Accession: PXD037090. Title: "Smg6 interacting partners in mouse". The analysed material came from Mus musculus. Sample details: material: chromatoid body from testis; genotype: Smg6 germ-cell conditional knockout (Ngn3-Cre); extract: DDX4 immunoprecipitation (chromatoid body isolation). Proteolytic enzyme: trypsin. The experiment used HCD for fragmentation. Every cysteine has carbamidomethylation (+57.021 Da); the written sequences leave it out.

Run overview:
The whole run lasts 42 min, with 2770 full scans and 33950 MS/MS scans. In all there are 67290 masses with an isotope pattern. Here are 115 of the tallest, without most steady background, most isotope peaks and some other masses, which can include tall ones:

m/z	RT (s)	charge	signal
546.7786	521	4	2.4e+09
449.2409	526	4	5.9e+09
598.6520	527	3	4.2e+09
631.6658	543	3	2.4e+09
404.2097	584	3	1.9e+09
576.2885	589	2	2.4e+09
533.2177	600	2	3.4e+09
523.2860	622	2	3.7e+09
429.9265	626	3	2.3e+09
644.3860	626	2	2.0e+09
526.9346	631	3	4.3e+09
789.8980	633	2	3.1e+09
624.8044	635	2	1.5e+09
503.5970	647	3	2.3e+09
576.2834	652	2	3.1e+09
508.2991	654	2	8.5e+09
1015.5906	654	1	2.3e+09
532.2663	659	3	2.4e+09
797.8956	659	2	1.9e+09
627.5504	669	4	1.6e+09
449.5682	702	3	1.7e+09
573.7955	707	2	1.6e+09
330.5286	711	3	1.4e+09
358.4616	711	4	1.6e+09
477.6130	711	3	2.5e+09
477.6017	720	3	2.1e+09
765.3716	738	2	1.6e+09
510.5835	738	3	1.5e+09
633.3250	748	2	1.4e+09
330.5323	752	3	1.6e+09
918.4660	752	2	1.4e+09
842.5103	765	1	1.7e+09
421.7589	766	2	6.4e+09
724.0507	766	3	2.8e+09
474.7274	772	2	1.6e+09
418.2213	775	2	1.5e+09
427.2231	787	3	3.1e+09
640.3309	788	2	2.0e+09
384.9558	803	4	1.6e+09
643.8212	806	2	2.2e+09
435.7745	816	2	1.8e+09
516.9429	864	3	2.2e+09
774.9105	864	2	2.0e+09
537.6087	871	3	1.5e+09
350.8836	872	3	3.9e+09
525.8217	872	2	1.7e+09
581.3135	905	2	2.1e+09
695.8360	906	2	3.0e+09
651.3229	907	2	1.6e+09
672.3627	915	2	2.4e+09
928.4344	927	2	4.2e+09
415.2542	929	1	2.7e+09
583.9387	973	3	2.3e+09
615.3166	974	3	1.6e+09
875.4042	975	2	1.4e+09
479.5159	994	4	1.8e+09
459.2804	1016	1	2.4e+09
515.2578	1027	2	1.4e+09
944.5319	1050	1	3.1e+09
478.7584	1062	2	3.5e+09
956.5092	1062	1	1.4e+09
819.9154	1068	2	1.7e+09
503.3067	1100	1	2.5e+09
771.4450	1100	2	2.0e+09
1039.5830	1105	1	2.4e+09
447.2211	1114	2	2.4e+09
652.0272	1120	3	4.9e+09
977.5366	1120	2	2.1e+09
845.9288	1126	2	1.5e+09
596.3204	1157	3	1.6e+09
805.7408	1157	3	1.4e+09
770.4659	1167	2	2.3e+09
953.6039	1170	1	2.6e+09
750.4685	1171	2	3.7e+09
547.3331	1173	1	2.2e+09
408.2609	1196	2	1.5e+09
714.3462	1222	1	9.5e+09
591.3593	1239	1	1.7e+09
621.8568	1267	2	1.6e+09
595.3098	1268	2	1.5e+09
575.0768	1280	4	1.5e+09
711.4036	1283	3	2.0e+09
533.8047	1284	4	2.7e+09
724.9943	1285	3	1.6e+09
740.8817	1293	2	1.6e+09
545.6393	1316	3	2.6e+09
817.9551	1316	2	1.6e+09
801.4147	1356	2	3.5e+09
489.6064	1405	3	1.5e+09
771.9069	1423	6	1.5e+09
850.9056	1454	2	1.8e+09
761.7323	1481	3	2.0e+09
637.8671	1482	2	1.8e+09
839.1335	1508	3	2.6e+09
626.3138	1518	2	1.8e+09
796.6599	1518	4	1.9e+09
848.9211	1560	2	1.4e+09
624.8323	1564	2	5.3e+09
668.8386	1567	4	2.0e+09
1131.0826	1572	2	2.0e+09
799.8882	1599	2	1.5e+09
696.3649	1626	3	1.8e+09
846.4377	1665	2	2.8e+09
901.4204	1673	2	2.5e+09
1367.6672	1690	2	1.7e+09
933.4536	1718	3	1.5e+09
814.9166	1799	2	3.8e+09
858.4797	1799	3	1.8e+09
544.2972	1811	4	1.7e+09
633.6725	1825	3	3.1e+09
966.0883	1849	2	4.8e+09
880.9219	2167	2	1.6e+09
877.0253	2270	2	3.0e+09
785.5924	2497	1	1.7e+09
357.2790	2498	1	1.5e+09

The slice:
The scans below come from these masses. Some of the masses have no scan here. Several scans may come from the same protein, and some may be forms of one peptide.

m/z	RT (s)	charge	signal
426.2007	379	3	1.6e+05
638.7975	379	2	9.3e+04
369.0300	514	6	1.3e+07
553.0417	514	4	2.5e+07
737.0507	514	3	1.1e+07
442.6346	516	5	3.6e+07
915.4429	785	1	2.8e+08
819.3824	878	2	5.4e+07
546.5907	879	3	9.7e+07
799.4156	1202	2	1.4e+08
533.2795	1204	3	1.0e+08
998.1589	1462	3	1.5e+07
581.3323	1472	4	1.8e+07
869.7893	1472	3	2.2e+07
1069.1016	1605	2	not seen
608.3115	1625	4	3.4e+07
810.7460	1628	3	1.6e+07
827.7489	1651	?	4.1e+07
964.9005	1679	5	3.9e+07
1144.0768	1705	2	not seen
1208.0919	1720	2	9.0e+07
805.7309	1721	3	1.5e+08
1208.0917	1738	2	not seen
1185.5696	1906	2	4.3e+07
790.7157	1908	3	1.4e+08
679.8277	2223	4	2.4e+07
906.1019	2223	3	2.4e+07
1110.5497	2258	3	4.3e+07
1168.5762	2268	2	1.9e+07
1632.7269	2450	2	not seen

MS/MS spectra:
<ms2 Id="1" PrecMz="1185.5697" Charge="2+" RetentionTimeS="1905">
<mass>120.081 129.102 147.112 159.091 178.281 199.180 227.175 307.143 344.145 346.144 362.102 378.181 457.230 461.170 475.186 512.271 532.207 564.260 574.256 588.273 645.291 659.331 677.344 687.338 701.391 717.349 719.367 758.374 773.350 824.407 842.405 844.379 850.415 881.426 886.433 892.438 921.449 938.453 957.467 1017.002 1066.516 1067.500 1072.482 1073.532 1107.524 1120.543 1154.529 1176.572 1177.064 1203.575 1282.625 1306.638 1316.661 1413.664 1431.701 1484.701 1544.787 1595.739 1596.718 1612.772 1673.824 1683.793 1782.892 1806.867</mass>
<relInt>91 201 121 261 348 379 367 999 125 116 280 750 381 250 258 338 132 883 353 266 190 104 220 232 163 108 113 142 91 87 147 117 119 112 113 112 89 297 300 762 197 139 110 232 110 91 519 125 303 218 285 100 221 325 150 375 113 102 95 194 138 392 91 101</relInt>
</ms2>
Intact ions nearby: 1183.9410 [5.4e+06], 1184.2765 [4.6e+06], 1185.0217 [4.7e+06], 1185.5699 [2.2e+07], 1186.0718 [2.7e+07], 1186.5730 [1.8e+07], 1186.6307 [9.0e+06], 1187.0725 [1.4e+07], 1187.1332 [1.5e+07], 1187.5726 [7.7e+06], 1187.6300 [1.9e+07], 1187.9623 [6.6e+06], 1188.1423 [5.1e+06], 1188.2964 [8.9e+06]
Peptide call: LIDDMVAQAMKSEGGFIWACK
How sure: confident
Peak labels: {"120.081": "immonium F", "129.102": "y_1-H2O", "147.112": "y_1", "159.091": "immonium W", "199.180": "a_2", "227.175": "b_2", "307.143": "y_2", "344.145": "internal-IDD", "346.144": "internal-DMV", "362.102": "internal-DDM", "378.181": "y_3", "457.230": "b_4", "461.170": "internal-DDMV", "475.186": "internal-IDDM", "564.260": "y_4", "588.273": "b_5", "677.344": "y_5", "687.338": "b_6", "758.374": "b_7", "824.407": "y_6", "842.405": "y_15^2", "881.426": "y_7", "886.433": "b_8", "938.453": "y_8", "957.467": "b_9", "1067.500": "y_9", "1072.482": "y_19^2", "1154.529": "y_10", "1176.572": "p-H2O^2", "1177.064": "p-NH3^2", "1282.625": "y_11", "1413.664": "y_12", "1484.701": "y_13", "1595.739": "y_14-NH3", "1612.772": "y_14", "1683.793": "y_15", "1806.867": "b_17"}

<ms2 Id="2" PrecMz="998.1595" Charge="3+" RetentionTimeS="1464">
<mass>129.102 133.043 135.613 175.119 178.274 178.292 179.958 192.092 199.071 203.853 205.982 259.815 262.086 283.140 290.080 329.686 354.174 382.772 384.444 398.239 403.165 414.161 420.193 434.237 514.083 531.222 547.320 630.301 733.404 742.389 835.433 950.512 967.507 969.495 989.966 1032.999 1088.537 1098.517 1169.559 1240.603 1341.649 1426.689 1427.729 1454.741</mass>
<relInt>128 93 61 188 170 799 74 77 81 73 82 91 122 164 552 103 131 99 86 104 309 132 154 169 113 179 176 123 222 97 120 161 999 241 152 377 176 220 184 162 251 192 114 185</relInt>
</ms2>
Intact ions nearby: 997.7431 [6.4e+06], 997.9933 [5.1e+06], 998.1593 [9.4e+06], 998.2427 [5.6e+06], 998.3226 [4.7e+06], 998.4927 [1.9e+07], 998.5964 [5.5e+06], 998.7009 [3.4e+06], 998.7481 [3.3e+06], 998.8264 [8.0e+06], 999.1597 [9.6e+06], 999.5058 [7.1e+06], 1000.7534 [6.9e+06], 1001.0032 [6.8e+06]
Peptide call: CELQVGLQPGQAEQLTASDPHWLTTGR
How sure: confident
Peak labels: {"133.043": "a_1", "175.119": "y_1", "262.086": "a_2", "283.140": "internal-QPG", "290.080": "b_2", "354.174": "internal-PGQA", "398.239": "internal-LQVG", "403.165": "b_3", "434.237": "y_4", "531.222": "b_4", "547.320": "y_5", "630.301": "b_5", "733.404": "y_6", "967.507": "y_8", "1032.999": "y_19^2", "1088.537": "y_20-NH3^2", "1169.559": "y_10", "1240.603": "y_11", "1341.649": "y_12", "1454.741": "y_13"}

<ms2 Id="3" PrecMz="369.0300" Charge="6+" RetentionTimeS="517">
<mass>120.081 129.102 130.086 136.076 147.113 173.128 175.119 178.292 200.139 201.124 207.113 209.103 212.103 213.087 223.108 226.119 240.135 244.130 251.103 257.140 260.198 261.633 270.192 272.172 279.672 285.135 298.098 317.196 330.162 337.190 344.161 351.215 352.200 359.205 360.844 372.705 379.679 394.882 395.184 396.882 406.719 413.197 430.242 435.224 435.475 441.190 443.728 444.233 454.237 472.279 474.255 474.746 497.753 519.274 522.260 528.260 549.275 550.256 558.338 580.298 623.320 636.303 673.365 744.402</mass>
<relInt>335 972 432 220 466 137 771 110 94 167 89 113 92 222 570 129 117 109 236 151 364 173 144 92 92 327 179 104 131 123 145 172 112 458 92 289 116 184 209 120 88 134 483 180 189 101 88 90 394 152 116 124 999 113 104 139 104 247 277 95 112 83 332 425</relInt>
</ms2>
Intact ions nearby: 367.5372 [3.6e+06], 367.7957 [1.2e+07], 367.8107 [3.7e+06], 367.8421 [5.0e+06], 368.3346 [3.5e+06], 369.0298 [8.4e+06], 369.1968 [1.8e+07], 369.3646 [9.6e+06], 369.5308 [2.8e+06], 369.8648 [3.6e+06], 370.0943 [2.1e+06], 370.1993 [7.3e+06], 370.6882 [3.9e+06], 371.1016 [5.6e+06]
Peptide call: HFQHHAKPNIFHKDPDIK
How sure: confident
Peak labels: {"120.081": "immonium F", "129.102": "y_1-H2O", "130.086": "y_1-NH3", "147.113": "y_1", "257.140": "a_2", "260.198": "y_2", "285.135": "b_2", "344.161": "b_5^2", "379.679": "b_6^2", "395.184": "b_3-H2O", "413.197": "b_3", "443.728": "b_7^2", "444.233": "b_7^2 isotope", "472.279": "y_4", "522.260": "a_4", "528.260": "internal-FHKD", "549.275": "b_9^2", "550.256": "b_4"}

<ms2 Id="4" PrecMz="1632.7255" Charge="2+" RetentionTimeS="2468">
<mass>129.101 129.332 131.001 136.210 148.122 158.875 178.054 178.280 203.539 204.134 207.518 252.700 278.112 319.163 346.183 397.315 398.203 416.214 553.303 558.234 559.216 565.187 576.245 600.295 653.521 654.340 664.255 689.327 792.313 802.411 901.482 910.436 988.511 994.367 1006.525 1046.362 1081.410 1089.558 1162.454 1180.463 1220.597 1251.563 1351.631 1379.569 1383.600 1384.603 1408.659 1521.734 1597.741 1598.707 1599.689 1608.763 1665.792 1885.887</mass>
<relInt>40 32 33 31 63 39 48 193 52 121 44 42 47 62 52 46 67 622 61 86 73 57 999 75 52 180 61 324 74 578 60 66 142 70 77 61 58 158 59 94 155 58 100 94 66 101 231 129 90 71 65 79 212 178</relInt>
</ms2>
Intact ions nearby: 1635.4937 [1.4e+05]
Peptide call: NYDGDVQSDSVAQGYGSLGMMTSVLICPDGK
How sure: confident
Peak labels: {"129.101": "y_1-H2O", "204.134": "y_2", "278.112": "b_2", "319.163": "y_3", "398.203": "y_4-H2O", "416.214": "y_4", "558.234": "y_5-H2O", "559.216": "y_5-NH3", "565.187": "b_5", "576.245": "y_5", "664.255": "b_6", "689.327": "y_6", "792.313": "b_7", "802.411": "y_7", "901.482": "y_8", "988.511": "y_9", "994.367": "b_9", "1081.410": "b_10", "1089.558": "y_10", "1162.454": "b_11-H2O", "1180.463": "b_11", "1220.597": "y_11", "1351.631": "y_12", "1379.569": "b_13", "1408.659": "y_13", "1521.734": "y_14", "1608.763": "y_15", "1665.792": "y_16", "1885.887": "y_18"}

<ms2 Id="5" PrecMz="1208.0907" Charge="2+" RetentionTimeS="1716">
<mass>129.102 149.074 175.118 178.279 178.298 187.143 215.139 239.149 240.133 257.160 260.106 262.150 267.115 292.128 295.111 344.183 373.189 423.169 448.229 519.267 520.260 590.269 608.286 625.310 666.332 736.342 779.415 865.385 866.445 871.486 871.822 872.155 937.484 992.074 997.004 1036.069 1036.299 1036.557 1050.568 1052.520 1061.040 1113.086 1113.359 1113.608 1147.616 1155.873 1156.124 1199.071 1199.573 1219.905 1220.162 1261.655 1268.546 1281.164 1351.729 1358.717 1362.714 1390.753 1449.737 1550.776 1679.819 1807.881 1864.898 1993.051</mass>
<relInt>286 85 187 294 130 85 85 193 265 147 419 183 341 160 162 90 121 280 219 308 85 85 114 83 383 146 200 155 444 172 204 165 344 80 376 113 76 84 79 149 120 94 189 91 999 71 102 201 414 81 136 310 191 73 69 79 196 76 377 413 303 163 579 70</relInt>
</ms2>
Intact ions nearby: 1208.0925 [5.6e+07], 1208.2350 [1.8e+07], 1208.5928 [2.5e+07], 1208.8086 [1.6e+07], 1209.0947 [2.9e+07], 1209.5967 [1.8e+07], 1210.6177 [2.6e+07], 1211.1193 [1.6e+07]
Peptide call: MYQKGQETSTNPIASIFAWSR
How sure: confident
Peak labels: {"175.118": "y_1", "257.160": "internal-QK", "262.150": "y_2", "267.115": "a_2", "292.128": "internal-YQ", "295.111": "b_2", "423.169": "b_3", "448.229": "y_3", "519.267": "y_4", "590.269": "b_5-H2O", "608.286": "b_5", "666.332": "y_5", "736.342": "b_6", "779.415": "y_6", "865.385": "b_7", "866.445": "y_7", "937.484": "y_8", "997.004": "y_18^2", "1050.568": "y_9", "1052.520": "y_19-NH3^2", "1061.040": "y_19^2", "1147.616": "y_10", "1199.071": "p-H2O^2", "1199.573": "p-NH3^2", "1261.655": "y_11", "1268.546": "b_11", "1362.714": "y_12", "1449.737": "y_13", "1550.776": "y_14", "1679.819": "y_15", "1807.881": "y_16", "1864.898": "y_17"}

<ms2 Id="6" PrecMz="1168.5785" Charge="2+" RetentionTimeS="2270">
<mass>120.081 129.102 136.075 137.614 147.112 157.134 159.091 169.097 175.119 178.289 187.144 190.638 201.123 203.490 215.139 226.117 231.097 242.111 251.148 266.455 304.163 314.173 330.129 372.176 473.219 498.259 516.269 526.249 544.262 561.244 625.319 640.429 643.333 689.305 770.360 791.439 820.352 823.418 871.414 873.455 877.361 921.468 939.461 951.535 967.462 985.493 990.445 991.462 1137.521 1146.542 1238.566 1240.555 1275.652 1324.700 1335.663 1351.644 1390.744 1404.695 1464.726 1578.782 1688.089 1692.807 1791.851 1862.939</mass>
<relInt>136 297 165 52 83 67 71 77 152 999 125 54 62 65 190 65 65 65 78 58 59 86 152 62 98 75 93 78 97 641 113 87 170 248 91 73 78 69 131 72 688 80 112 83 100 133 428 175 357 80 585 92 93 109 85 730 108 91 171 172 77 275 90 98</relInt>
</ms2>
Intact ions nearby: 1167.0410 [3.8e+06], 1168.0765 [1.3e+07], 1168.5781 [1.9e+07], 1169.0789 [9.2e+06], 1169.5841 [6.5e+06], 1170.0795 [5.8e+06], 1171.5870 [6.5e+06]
Peptide call: unassigned

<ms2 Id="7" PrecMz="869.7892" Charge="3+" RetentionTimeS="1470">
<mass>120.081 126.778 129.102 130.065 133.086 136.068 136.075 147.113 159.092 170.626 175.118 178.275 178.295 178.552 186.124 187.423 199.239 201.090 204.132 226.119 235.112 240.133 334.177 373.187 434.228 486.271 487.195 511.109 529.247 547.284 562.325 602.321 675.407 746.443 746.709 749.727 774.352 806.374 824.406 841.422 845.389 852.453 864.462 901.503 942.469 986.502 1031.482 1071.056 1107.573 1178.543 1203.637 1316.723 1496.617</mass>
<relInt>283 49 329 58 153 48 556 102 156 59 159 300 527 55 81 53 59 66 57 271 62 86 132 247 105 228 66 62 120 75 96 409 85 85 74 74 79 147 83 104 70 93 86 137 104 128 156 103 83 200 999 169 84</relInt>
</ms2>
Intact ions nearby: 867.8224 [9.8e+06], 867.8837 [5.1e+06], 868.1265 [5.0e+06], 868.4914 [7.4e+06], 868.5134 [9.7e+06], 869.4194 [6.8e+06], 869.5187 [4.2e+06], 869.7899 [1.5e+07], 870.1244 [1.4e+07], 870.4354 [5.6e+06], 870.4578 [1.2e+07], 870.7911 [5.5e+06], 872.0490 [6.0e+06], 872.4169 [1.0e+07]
Peptide call: LGYAGNTEPQFIIPSCIAIKESAK
How sure: fairly confident
Peak labels: {"120.081": "immonium F", "129.102": "y_1-H2O", "136.075": "immonium Y", "147.113": "y_1", "226.119": "internal-PQ", "334.177": "b_3", "373.187": "internal-PQF", "434.228": "y_4", "486.271": "internal-PQFI", "529.247": "internal-PSCIA", "562.325": "y_5", "602.321": "y_11^2", "675.407": "y_6", "746.443": "y_7", "806.374": "b_8", "901.503": "y_16^2", "1031.482": "b_10", "1178.543": "b_11", "1203.637": "y_11", "1316.723": "y_12"}

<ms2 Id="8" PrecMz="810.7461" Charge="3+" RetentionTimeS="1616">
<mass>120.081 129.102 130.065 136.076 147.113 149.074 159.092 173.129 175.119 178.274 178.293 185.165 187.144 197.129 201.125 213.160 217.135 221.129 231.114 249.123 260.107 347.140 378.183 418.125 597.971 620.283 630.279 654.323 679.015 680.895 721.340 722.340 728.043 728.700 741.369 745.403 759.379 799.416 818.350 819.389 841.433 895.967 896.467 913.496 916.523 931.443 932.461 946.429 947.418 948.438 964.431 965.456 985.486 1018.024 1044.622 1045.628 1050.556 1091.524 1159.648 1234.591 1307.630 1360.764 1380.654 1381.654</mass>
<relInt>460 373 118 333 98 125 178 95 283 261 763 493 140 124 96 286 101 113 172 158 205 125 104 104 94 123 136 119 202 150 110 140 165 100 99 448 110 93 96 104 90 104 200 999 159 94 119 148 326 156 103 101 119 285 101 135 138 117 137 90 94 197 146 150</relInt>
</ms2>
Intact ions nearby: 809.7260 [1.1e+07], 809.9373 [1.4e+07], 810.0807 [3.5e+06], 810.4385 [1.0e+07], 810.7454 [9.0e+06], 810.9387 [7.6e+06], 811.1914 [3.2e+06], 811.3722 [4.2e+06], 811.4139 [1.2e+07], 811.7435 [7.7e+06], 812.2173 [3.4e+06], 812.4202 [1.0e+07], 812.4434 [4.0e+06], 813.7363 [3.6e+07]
Peptide call: FTFPFHQALSGFHPAPLCSIR
How sure: fairly confident
Peak labels: {"120.081": "immonium F", "175.119": "y_1", "221.129": "a_2", "231.114": "b_2-H2O", "249.123": "b_2", "378.183": "b_3-H2O", "679.015": "y_18^3", "728.043": "y_19^3", "745.403": "y_6", "759.379": "b_13^2", "799.416": "y_7-NH3", "895.967": "y_16^2", "896.467": "y_8-NH3", "913.496": "y_8", "1018.024": "y_18^2", "1050.556": "y_9", "1380.654": "b_12", "1381.654": "b_12 isotope"}

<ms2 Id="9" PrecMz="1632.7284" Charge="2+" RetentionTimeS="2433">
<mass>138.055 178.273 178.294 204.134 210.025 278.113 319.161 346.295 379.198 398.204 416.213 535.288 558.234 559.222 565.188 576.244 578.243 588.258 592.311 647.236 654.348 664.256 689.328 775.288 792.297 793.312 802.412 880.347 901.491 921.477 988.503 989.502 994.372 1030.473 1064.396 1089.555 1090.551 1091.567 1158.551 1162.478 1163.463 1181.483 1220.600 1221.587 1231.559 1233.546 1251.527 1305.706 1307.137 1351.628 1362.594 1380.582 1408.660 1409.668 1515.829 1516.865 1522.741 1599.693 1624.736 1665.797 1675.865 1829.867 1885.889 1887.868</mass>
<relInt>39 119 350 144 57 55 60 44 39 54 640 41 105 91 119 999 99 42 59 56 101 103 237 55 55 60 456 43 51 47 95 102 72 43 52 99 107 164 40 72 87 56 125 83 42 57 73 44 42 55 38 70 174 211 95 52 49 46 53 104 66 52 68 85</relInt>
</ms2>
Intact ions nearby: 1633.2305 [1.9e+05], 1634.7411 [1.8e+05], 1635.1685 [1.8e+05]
The same precursor as scan 4. The peaks in common include that scan's y_6, y_7, y_9, y_10, y_11, y_13, y_16 and y_18.
Peptide call: NYDGDVQSDSVAQGYGSLGMMTSVLICPDGK
How sure: confident
Peak labels: {"204.134": "y_2", "278.113": "b_2", "319.161": "y_3", "398.204": "y_4-H2O", "416.213": "y_4", "558.234": "y_5-H2O", "559.222": "y_5-NH3", "565.188": "b_5", "576.244": "y_5", "647.236": "b_6-NH3", "664.256": "b_6", "689.328": "y_6", "775.288": "b_7-NH3", "802.412": "y_7", "988.503": "y_9", "989.502": "y_9 isotope", "994.372": "b_9", "1089.555": "y_10", "1090.551": "y_10 isotope", "1220.600": "y_11", "1408.660": "y_13", "1409.668": "y_13 isotope", "1665.797": "y_16", "1885.889": "y_18"}

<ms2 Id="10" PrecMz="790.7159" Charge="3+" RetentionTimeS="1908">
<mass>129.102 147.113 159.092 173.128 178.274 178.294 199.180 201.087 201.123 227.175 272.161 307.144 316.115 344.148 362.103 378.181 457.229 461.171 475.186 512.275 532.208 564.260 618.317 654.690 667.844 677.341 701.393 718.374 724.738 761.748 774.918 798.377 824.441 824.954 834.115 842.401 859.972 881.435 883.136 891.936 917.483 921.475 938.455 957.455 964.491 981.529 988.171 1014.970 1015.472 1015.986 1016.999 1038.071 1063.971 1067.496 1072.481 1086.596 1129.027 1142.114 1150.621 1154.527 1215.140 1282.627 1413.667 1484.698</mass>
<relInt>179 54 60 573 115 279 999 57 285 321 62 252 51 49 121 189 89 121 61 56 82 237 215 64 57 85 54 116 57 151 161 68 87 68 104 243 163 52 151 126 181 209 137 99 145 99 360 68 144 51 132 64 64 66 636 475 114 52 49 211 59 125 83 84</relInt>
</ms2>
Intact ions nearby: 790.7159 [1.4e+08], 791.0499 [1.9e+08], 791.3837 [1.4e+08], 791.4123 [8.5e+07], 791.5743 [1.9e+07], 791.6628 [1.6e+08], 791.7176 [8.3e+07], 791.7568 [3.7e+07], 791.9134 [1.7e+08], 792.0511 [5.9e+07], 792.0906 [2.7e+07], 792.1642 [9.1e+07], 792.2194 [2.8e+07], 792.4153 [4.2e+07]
The same neutral mass as scan 1, at another charge and at about the same time. The peaks in common include scan 1's y_8, y_9, y_10, y_11, y_12, y_13, y_15^2 and y_19^2.
Peptide call: LIDDMVAQAMKSEGGFIWACK
How sure: confident
Peak labels: {"129.102": "y_1-H2O", "147.113": "y_1", "159.092": "immonium W", "199.180": "a_2", "227.175": "b_2", "307.144": "y_2", "344.148": "internal-IDD", "362.103": "internal-DDM", "378.181": "y_3", "457.229": "b_4", "461.171": "internal-DDMV", "475.186": "internal-IDDM", "564.260": "y_4", "677.341": "y_5", "798.377": "y_14-NH3^2", "842.401": "y_15^2", "881.435": "y_7", "891.936": "y_16^2", "938.455": "y_8", "1014.970": "y_18^2", "1015.472": "y_18^2 isotope", "1063.971": "y_19-NH3^2", "1067.496": "y_9", "1072.481": "y_19^2", "1129.027": "y_20^2", "1154.527": "y_10", "1282.627": "y_11", "1413.667": "y_12", "1484.698": "y_13"}

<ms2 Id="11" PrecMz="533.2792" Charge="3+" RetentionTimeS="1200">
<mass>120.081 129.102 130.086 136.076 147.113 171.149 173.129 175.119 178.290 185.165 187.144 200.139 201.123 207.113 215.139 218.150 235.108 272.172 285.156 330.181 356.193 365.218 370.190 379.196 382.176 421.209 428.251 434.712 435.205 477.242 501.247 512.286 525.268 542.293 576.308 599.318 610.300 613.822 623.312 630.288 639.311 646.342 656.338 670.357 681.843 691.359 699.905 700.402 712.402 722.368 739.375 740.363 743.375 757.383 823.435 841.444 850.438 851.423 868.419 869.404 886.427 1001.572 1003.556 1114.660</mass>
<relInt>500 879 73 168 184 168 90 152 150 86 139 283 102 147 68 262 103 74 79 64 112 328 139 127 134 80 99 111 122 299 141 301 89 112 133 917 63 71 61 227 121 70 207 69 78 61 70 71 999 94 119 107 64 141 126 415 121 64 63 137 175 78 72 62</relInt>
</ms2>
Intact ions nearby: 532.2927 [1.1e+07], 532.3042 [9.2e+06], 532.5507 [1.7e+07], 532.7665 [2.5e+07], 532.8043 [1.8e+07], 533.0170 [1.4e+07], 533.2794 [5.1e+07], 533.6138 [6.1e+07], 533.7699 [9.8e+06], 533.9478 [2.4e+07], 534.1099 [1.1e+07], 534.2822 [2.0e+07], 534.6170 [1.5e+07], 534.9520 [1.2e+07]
Peptide call: AKLDNNTELSFFAK
How sure: confident
Peak labels: {"120.081": "immonium F", "129.102": "y_1-H2O", "130.086": "y_1-NH3", "147.113": "y_1", "200.139": "b_2", "201.123": "y_2-NH3", "207.113": "internal-SF-CO", "218.150": "y_2", "235.108": "internal-SF", "365.218": "y_3", "370.190": "b_7-H2O^2", "379.196": "b_7^2", "382.176": "internal-SFF", "428.251": "b_4", "434.712": "b_8-H2O^2", "435.205": "b_8-NH3^2", "512.286": "y_4", "525.268": "b_5-NH3", "542.293": "b_5", "599.318": "y_5", "639.311": "b_6-NH3", "656.338": "b_6", "681.843": "b_12-H2O^2", "712.402": "y_6", "739.375": "b_7-H2O", "740.363": "b_7-NH3", "757.383": "b_7", "823.435": "y_7-H2O", "841.444": "y_7", "868.419": "b_8-H2O", "869.404": "b_8-NH3", "886.427": "b_8"}

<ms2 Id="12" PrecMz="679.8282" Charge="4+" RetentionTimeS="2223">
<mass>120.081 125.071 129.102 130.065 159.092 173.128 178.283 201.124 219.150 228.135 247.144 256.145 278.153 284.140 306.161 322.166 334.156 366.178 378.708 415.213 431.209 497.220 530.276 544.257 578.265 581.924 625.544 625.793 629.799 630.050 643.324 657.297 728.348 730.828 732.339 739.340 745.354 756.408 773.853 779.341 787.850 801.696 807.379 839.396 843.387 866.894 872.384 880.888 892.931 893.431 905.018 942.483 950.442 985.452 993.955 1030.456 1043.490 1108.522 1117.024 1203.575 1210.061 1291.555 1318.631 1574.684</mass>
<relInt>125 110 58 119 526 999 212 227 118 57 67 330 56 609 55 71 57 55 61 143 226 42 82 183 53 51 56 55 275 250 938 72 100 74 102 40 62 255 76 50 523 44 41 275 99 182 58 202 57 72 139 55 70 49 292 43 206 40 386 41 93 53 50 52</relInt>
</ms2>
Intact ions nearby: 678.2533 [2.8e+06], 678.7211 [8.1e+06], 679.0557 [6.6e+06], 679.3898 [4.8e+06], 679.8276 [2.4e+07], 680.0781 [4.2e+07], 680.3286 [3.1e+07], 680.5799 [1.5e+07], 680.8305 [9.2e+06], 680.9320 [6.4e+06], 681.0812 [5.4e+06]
Peptide call: SIPWFVSDVTEHDFNWIVEHMK
How sure: confident
Peak labels: {"120.081": "immonium F", "129.102": "y_1-H2O", "159.092": "immonium W", "173.128": "a_2", "201.124": "b_2", "219.150": "internal-FV-CO", "247.144": "internal-FV", "256.145": "internal-PW-CO", "278.153": "y_2", "284.140": "internal-PW", "306.161": "internal-WF-CO", "322.166": "y_5^2", "334.156": "internal-WF", "366.178": "internal-VEH", "378.708": "y_6^2", "415.213": "y_3", "431.209": "internal-PWF", "497.220": "internal-VEHM", "530.276": "internal-PWFV", "544.257": "y_4", "629.799": "y_20^4", "630.050": "y_20^4 isotope", "643.324": "y_5", "728.348": "y_11^2", "732.339": "internal-PWFVSD", "756.408": "y_6", "839.396": "y_20^3", "843.387": "y_13^2", "892.931": "y_14^2", "893.431": "y_14^2 isotope", "942.483": "y_7", "950.442": "y_15^2", "985.452": "y_16-NH3^2", "993.955": "y_16^2", "1043.490": "y_17^2", "1117.024": "y_18^2", "1210.061": "y_19^2", "1318.631": "y_10"}

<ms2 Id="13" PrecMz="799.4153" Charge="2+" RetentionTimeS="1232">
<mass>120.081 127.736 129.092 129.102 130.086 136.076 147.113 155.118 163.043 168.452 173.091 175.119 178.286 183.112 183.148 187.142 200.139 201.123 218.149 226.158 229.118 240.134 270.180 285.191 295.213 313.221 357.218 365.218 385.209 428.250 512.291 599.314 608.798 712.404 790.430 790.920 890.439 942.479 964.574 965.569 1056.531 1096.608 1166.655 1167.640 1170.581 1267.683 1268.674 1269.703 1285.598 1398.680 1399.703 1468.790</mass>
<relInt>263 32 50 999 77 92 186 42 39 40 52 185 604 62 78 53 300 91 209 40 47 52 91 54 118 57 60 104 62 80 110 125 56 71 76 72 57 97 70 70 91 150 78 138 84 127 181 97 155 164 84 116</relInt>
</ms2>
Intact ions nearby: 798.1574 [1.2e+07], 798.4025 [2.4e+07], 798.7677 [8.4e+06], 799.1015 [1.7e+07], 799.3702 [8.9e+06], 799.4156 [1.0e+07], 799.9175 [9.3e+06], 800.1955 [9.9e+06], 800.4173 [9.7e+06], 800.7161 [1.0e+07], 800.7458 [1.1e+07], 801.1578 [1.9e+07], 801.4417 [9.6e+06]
Same neutral mass as scan 11, at another charge. Recurring here: scan 11's b_2, b_4, y_1, y_2, y_3, y_4, y_5 and y_6.
Peptide call: AKLDNNTELSFFAK
How sure: confident
Peak labels: {"120.081": "immonium F", "129.102": "y_1-H2O", "130.086": "y_1-NH3", "147.113": "y_1", "183.112": "b_2-NH3", "200.139": "b_2", "201.123": "y_2-NH3", "218.149": "y_2", "295.213": "b_3-H2O", "313.221": "b_3", "365.218": "y_3", "428.250": "b_4", "512.291": "y_4", "599.314": "y_5", "608.798": "b_11-NH3^2", "712.404": "y_6", "942.479": "y_8", "1056.531": "y_9", "1170.581": "y_10", "1285.598": "y_11", "1398.680": "y_12"}

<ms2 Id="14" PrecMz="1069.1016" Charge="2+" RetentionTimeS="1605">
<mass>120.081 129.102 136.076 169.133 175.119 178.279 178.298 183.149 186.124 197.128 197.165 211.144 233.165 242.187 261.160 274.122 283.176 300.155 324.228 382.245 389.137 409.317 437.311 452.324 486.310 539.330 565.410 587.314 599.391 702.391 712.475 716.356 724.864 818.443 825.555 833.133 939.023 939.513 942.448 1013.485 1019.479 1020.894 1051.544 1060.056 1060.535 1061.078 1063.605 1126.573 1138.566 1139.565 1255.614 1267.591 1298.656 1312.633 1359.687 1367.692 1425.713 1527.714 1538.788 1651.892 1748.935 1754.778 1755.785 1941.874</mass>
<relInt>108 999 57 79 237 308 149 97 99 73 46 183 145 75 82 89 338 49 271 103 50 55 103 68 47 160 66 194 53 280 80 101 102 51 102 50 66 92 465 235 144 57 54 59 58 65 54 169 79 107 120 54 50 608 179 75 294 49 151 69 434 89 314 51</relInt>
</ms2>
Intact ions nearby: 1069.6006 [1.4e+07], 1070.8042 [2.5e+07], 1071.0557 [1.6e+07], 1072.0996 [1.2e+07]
Peptide call: FLKPLLIGELAPEEPSLDR
How sure: confident
Peak labels: {"120.081": "immonium F", "175.119": "y_1", "183.149": "internal-PL-CO", "211.144": "internal-PL", "233.165": "a_2", "242.187": "internal-LK", "261.160": "b_2", "300.155": "internal-IGE", "324.228": "internal-PLL", "437.311": "internal-PLLI", "452.324": "internal-LKPL", "486.310": "b_4", "587.314": "y_5", "599.391": "b_5", "712.475": "b_6", "716.356": "y_6", "825.555": "b_7", "939.023": "y_17^2", "942.448": "y_8", "1013.485": "y_9", "1126.573": "y_10", "1255.614": "y_11", "1312.633": "y_12", "1425.713": "y_13", "1538.788": "y_14", "1651.892": "y_15", "1748.935": "y_16"}

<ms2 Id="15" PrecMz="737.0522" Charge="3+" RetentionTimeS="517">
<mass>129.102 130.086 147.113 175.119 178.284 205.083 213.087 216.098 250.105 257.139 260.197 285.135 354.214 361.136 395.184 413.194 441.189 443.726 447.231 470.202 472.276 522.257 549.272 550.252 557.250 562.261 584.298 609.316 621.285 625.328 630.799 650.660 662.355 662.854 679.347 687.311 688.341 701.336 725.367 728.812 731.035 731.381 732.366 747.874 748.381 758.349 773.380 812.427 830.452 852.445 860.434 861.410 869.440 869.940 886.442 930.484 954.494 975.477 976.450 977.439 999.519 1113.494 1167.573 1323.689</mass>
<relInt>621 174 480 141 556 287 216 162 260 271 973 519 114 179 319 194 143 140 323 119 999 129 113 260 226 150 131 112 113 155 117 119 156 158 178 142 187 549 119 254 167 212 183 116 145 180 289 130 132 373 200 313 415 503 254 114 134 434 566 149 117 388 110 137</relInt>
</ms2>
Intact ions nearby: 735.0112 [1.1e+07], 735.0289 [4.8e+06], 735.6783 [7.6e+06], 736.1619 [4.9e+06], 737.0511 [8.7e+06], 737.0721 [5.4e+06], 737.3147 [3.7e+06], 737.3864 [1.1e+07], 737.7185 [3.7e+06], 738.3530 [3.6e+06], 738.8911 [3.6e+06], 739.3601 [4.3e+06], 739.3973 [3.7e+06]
The same neutral mass as scan 3, at another charge and at about the same time. The peaks in common include scan 3's b_2, b_3, b_4, b_7^2, b_9^2, y_1, y_2 and y_4.
Peptide call: HFQHHAKPNIFHKDPDIK
How sure: confident
Peak labels: {"129.102": "y_1-H2O", "130.086": "y_1-NH3", "147.113": "y_1", "213.087": "internal-DP", "257.139": "a_2", "260.197": "y_2", "285.135": "b_2", "395.184": "b_3-H2O", "413.194": "b_3", "443.726": "b_7^2", "472.276": "y_4", "522.257": "a_4", "549.272": "b_9^2", "550.252": "b_4", "609.316": "internal-PNIFH", "662.355": "y_11^2", "662.854": "y_11^2 isotope", "679.347": "b_11^2", "687.311": "b_5", "731.381": "p-NH3^3", "747.874": "b_12^2", "748.381": "b_12^2 isotope", "758.349": "b_6", "830.452": "y_14^2", "860.434": "b_14-H2O^2", "869.440": "b_14^2", "869.940": "b_14^2 isotope", "886.442": "b_7", "954.494": "y_16-NH3^2", "975.477": "b_16^2", "999.519": "y_8"}

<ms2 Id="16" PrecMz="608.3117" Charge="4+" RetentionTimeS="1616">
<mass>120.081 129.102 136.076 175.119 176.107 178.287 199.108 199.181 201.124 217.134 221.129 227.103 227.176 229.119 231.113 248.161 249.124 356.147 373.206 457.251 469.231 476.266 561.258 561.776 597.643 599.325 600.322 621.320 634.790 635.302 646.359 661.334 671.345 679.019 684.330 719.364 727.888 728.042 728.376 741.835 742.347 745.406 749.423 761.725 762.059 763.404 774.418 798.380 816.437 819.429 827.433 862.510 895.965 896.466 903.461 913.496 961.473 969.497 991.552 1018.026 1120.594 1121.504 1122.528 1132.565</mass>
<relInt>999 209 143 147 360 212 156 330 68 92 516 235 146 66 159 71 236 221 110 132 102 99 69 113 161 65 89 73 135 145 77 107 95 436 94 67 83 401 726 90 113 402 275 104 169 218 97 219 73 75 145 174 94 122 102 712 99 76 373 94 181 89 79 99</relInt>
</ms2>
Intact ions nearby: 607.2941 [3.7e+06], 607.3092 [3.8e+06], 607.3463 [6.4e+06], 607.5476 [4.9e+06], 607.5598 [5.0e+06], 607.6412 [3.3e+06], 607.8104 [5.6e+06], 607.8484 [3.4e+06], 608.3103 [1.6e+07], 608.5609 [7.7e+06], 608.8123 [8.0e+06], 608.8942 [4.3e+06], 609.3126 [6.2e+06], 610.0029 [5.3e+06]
The same neutral mass as scan 8, at another charge and at about the same time. Recurring here: that scan's b_2, y_1, y_6, y_8, y_16^2, y_18^2, y_18^3 and y_19^3.
Peptide call: FTFPFHQALSGFHPAPLCSIR
How sure: confident
Peak labels: {"120.081": "immonium F", "175.119": "y_1", "201.124": "internal-LS", "221.129": "a_2", "231.113": "b_2-H2O", "249.124": "b_2", "373.206": "y_6^2", "457.251": "y_8^2", "597.643": "y_16^3", "671.345": "y_12^2", "679.019": "y_18^3", "727.888": "y_13^2", "728.042": "y_19^3", "728.376": "y_6-NH3", "745.406": "y_6", "761.725": "y_20^3", "762.059": "y_20^3 isotope", "763.404": "y_14^2", "816.437": "y_7", "827.433": "y_15^2", "895.965": "y_16^2", "896.466": "y_8-NH3", "913.496": "y_8", "969.497": "y_17^2", "1018.026": "y_18^2"}

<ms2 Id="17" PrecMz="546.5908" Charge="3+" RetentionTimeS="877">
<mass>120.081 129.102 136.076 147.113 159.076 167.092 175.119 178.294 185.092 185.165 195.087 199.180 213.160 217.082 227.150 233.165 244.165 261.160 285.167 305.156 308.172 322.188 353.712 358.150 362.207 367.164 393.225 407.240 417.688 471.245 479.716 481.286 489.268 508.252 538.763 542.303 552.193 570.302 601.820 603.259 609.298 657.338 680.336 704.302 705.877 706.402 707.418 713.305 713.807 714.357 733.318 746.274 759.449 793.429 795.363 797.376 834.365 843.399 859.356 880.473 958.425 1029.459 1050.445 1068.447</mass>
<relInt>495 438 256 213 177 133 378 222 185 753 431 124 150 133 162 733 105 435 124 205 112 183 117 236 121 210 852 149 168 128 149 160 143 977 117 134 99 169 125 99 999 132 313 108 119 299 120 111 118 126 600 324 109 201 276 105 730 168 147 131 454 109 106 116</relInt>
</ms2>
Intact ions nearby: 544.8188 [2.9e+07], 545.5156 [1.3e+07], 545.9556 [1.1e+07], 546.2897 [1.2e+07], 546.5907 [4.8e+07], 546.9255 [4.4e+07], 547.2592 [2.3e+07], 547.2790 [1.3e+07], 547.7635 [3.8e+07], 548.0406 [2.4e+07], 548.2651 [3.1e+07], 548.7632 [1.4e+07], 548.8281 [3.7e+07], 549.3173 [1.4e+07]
Peptide call: VIGHYSGEDATDAFR
How sure: confident
Peak labels: {"120.081": "immonium F", "136.076": "immonium Y", "167.092": "internal-GH-CO", "175.119": "y_1", "185.165": "a_2", "195.087": "internal-GH", "213.160": "b_2", "217.082": "internal-TD", "305.156": "y_5^2", "308.172": "internal-IGH", "322.188": "y_2", "358.150": "internal-GHY", "393.225": "y_3", "407.240": "b_4", "479.716": "b_9^2", "508.252": "y_4", "570.302": "b_5", "609.298": "y_5", "657.338": "b_6", "680.336": "y_6", "704.302": "y_13-H2O^2", "713.305": "y_13^2", "713.807": "y_13^2 isotope", "714.357": "b_7", "795.363": "y_7", "843.399": "b_8", "958.425": "b_9", "1029.459": "b_10", "1050.445": "y_10-H2O"}

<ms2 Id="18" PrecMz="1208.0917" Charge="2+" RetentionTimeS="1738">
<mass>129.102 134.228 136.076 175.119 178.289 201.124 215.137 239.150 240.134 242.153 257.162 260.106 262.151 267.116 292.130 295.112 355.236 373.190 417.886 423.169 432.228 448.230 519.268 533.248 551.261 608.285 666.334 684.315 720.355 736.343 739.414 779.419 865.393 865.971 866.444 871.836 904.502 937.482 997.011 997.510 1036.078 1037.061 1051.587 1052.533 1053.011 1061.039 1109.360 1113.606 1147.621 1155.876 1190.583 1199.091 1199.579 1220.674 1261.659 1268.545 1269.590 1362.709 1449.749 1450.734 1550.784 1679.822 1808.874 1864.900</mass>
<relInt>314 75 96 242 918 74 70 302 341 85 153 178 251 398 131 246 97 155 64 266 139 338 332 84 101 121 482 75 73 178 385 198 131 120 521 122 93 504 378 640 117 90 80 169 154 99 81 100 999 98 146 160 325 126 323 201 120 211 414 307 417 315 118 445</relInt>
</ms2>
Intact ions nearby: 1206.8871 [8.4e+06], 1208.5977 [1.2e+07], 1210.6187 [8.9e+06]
The same precursor as scan 5 and at about the same time. Recurring here: scan 5's y_11, y_12, y_13, y_14, y_15, y_17, y_18^2 and y_19^2.
Peptide call: MYQKGQETSTNPIASIFAWSR
How sure: confident
Peak labels: {"136.076": "immonium Y", "175.119": "y_1", "201.124": "internal-SI", "257.162": "internal-QK", "262.151": "y_2", "267.116": "a_2", "292.130": "internal-YQ", "295.112": "b_2", "423.169": "b_3", "448.230": "y_3", "519.268": "y_4", "533.248": "b_4-H2O", "551.261": "b_4", "608.285": "b_5", "666.334": "y_5", "736.343": "b_6", "779.419": "y_6", "865.393": "b_7", "866.444": "y_7", "937.482": "y_8", "997.011": "y_18^2", "997.510": "y_18^2 isotope", "1052.533": "y_19-NH3^2", "1061.039": "y_19^2", "1147.621": "y_10", "1199.091": "p-H2O^2", "1199.579": "p-NH3^2", "1261.659": "y_11", "1268.545": "b_11", "1362.709": "y_12", "1449.749": "y_13", "1550.784": "y_14", "1679.822": "y_15", "1864.900": "y_17"}

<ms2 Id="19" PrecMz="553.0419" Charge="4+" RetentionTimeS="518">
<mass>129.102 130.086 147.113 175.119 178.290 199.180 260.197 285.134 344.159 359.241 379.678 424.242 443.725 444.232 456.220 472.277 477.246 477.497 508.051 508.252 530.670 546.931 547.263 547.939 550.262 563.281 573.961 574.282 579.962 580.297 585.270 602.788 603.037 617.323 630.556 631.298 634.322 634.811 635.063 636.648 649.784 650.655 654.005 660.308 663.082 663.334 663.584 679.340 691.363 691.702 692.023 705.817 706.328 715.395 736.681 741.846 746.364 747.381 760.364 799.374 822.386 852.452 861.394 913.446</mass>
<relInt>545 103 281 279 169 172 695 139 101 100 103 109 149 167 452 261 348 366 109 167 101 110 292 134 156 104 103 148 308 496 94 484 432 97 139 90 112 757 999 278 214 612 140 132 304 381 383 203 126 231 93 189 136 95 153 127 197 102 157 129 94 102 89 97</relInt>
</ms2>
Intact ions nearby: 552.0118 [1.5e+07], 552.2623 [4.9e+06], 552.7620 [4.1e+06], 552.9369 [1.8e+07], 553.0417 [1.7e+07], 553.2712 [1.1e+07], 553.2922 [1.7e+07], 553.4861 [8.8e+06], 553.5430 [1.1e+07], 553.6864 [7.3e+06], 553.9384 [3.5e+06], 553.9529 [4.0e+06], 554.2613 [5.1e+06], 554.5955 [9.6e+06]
Same neutral mass as scan 3, in a different charge state and at about the same time. Recurring here: scan 3's b_2, b_5^2, b_6^2, b_7^2, y_1, y_2 and y_4.
Peptide call: HFQHHAKPNIFHKDPDIK
How sure: confident
Peak labels: {"129.102": "y_1-H2O", "130.086": "y_1-NH3", "147.113": "y_1", "260.197": "y_2", "285.134": "b_2", "344.159": "b_5^2", "379.678": "b_6^2", "443.725": "b_7^2", "472.277": "y_4", "579.962": "b_14^3", "580.297": "b_14^3 isotope", "650.655": "b_16^3", "691.363": "y_17^3", "691.702": "y_17^3 isotope", "715.395": "y_6", "852.452": "y_7"}
Probable co-eluting peptide: RRQPEEDEEELAR (3+, m/z 552.94): y_1 175.119, y_3 359.241, y_5 617.323, y_6 746.364, y_7 861.394

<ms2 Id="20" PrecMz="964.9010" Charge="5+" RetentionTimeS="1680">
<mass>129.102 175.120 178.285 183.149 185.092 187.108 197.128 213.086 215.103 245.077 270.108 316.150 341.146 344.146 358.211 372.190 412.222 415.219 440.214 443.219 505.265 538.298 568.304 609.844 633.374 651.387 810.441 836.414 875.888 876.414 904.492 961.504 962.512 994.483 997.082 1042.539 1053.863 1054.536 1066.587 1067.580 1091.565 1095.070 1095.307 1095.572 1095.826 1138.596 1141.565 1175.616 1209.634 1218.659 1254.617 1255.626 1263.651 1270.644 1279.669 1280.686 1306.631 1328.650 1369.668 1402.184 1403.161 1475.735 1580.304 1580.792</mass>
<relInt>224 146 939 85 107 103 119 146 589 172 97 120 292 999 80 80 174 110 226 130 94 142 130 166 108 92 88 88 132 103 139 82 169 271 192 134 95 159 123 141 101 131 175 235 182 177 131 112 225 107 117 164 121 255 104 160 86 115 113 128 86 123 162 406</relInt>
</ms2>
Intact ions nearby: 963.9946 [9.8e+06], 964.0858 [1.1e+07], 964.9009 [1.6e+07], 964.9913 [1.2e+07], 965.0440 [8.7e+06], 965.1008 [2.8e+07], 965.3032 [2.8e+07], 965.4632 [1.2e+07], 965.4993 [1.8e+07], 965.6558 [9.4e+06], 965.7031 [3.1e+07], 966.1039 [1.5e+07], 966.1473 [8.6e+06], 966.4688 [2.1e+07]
Peptide call: not identified

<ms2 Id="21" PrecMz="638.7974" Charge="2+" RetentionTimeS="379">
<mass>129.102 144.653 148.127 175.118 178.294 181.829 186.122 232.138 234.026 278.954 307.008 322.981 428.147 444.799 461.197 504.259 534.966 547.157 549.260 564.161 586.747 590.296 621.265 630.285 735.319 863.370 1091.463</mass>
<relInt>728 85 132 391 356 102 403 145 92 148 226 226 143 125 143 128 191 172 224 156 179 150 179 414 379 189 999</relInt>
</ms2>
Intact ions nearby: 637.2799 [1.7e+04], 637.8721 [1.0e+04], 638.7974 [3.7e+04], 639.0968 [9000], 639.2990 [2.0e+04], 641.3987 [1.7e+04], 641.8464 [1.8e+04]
Peptide call: GKGGNQGEGSTER
How sure: fairly confident
Peak labels: {"175.118": "y_1", "186.122": "b_2", "549.260": "y_5", "630.285": "p-NH3^2", "735.319": "y_7", "863.370": "y_8", "1091.463": "y_11"}

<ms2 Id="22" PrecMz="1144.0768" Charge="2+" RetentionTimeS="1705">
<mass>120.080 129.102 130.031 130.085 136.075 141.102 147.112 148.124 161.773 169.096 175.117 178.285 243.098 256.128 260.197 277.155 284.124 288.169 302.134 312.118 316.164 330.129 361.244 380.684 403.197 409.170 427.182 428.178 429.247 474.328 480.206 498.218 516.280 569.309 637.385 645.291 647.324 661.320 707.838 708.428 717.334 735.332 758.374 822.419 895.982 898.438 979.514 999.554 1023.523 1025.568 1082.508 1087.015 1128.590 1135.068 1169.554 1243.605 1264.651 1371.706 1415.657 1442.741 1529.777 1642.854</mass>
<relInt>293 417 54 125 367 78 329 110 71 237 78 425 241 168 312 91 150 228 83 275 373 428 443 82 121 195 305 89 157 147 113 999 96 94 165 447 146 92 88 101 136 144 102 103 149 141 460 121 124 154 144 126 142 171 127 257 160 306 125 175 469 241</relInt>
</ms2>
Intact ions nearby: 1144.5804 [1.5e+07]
Peptide call: (ac)-AESPAFLSAKDEGSFAYLTIK
How sure: confident
Peak labels: {"120.080": "immonium F", "129.102": "y_1-H2O", "130.085": "y_1-NH3", "136.075": "immonium Y", "141.102": "internal-PA-CO", "147.112": "y_1", "169.096": "internal-PA", "243.098": "b_2", "256.128": "internal-SPA", "260.197": "y_2", "277.155": "internal-YL", "302.134": "a_3", "312.118": "b_3-H2O", "316.164": "internal-PAF", "330.129": "b_3", "361.244": "y_3", "403.197": "internal-SPAF", "409.170": "b_4-H2O", "427.182": "b_4", "429.247": "internal-PAFL", "474.328": "y_4", "480.206": "b_5-H2O", "498.218": "b_5", "516.280": "internal-PAFLS", "637.385": "y_5", "645.291": "b_6", "708.428": "y_6", "758.374": "b_7", "898.438": "b_9-H2O", "979.514": "y_18^2", "999.554": "y_9", "1128.590": "y_10", "1135.068": "p-H2O^2", "1243.605": "y_11", "1371.706": "y_12", "1442.741": "y_13", "1529.777": "y_14", "1642.854": "y_15"}

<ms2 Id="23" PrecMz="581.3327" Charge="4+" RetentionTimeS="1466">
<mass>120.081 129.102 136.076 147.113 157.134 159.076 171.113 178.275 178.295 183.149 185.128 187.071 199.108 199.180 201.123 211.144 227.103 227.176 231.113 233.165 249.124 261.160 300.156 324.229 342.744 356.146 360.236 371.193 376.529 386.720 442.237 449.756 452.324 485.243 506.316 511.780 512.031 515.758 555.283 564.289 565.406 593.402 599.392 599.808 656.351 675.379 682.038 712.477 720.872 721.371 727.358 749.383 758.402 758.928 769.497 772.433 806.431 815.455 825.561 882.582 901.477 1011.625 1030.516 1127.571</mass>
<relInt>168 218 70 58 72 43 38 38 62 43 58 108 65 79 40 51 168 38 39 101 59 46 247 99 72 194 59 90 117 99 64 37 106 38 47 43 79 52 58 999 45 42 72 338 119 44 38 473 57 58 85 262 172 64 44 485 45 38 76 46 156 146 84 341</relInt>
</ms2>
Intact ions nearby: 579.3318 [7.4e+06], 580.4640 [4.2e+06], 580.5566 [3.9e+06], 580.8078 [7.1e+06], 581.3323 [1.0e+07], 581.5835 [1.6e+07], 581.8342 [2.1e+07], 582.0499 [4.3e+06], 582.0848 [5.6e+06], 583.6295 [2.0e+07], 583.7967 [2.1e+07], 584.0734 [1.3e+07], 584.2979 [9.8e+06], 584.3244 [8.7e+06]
Against scan 14, the neutral mass is about 185.11 Da heavier. Recurring here: scan 14's b_2, b_5, b_6 and b_7. Moved by the same mass: that scan's y_1 to 360.236 (y_3 here), y_5 to 772.433 (y_7 here), y_6 to 901.477 (y_8 here), y_8 to 1127.571 (y_10 here).
Peptide call: FLKPLLIGELAPEEPSLDRGK
How sure: confident
Peak labels: {"120.081": "immonium F", "129.102": "y_1-H2O", "147.113": "y_1", "157.134": "internal-LA-CO", "159.076": "internal-GE-CO", "171.113": "internal-IG", "183.149": "internal-PL-CO", "185.128": "internal-LA", "187.071": "internal-GE", "199.108": "internal-PE-CO", "199.180": "internal-LL-CO", "201.123": "internal-SL", "211.144": "internal-PL", "227.103": "internal-PE", "227.176": "internal-LL", "233.165": "a_2", "261.160": "b_2", "300.156": "internal-IGE", "324.229": "internal-PLL", "356.146": "internal-PEE", "360.236": "y_3", "371.193": "internal-GELA", "376.529": "y_10^3", "386.720": "y_7^2", "442.237": "y_8-H2O^2", "452.324": "internal-LKPL", "506.316": "b_9^2", "515.758": "y_9^2", "555.283": "y_10-H2O^2", "564.289": "y_10^2", "599.392": "b_5", "599.808": "y_11^2", "656.351": "y_12^2", "675.379": "y_6", "712.477": "b_6", "720.872": "y_13^2", "721.371": "y_13^2 isotope", "749.383": "y_14^2", "772.433": "y_7", "825.561": "b_7", "882.582": "b_8", "901.477": "y_8", "1011.625": "b_9", "1030.516": "y_9", "1127.571": "y_10"}

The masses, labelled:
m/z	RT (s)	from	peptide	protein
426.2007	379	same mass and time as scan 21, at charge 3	GKGGNQGEGSTER	Fads2
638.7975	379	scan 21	GKGGNQGEGSTER	Fads2
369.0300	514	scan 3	HFQHHAKPNIFHKDPDIK	Fads2
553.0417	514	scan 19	HFQHHAKPNIFHKDPDIK	Fads2
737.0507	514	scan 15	HFQHHAKPNIFHKDPDIK	Fads2
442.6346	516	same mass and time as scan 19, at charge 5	HFQHHAKPNIFHKDPDIK	Fads2
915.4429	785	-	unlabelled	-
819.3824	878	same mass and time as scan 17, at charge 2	VIGHYSGEDATDAFR	Fads2
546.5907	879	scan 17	VIGHYSGEDATDAFR	Fads2
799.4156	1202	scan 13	AKLDNNTELSFFAK	Idh1
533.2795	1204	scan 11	AKLDNNTELSFFAK	Idh1
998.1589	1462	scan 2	CELQVGLQPGQAEQLTASDPHWLTTGR	Armt1
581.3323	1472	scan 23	FLKPLLIGELAPEEPSLDRGK	Fads2
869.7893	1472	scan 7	LGYAGNTEPQFIIPSCIAIKESAK	Actr3
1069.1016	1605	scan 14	FLKPLLIGELAPEEPSLDR	Fads2
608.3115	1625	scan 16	FTFPFHQALSGFHPAPLCSIR	Armt1
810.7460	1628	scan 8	FTFPFHQALSGFHPAPLCSIR	Armt1
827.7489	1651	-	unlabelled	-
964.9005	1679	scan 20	unlabelled	-
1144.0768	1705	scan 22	(ac)-AESPAFLSAKDEGSFAYLTIK	Armt1
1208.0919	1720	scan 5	MYQKGQETSTNPIASIFAWSR	Idh1
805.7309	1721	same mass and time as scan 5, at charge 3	MYQKGQETSTNPIASIFAWSR	Idh1
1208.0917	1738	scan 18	MYQKGQETSTNPIASIFAWSR	Idh1
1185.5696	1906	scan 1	LIDDMVAQAMKSEGGFIWACK	Idh1
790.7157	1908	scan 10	LIDDMVAQAMKSEGGFIWACK	Idh1
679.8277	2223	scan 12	SIPWFVSDVTEHDFNWIVEHMK	Armt1
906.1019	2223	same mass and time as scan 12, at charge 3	SIPWFVSDVTEHDFNWIVEHMK	Armt1
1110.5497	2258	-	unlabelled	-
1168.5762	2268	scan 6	unlabelled	-
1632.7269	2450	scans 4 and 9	NYDGDVQSDSVAQGYGSLGMMTSVLICPDGK	Idh1

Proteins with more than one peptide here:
- Scans 1, 4, 5, 9, 10, 11, 13 and 18: 4 peptides of Isocitrate dehydrogenase [NADP] cytoplasmic (Idh1, O88844). These scans cover residues 250-301, 318-338 and 344-357 of its 414 residues.
- Scans 2, 8, 12, 16 and 22: 4 peptides of Damage-control phosphatase ARMT1 (Armt1, A6H630). These scans cover residues 2-22, 282-303, 379-399 and 403-429 of its 439 residues.
- Scans 3, 14, 15, 17, 19, 21 and 23: 5 peptides of Acyl-CoA 6-desaturase (Fads2, Q9Z0R9). These scans cover residues 2-14, 59-73, 85-105 and 217-234 of its 444 residues.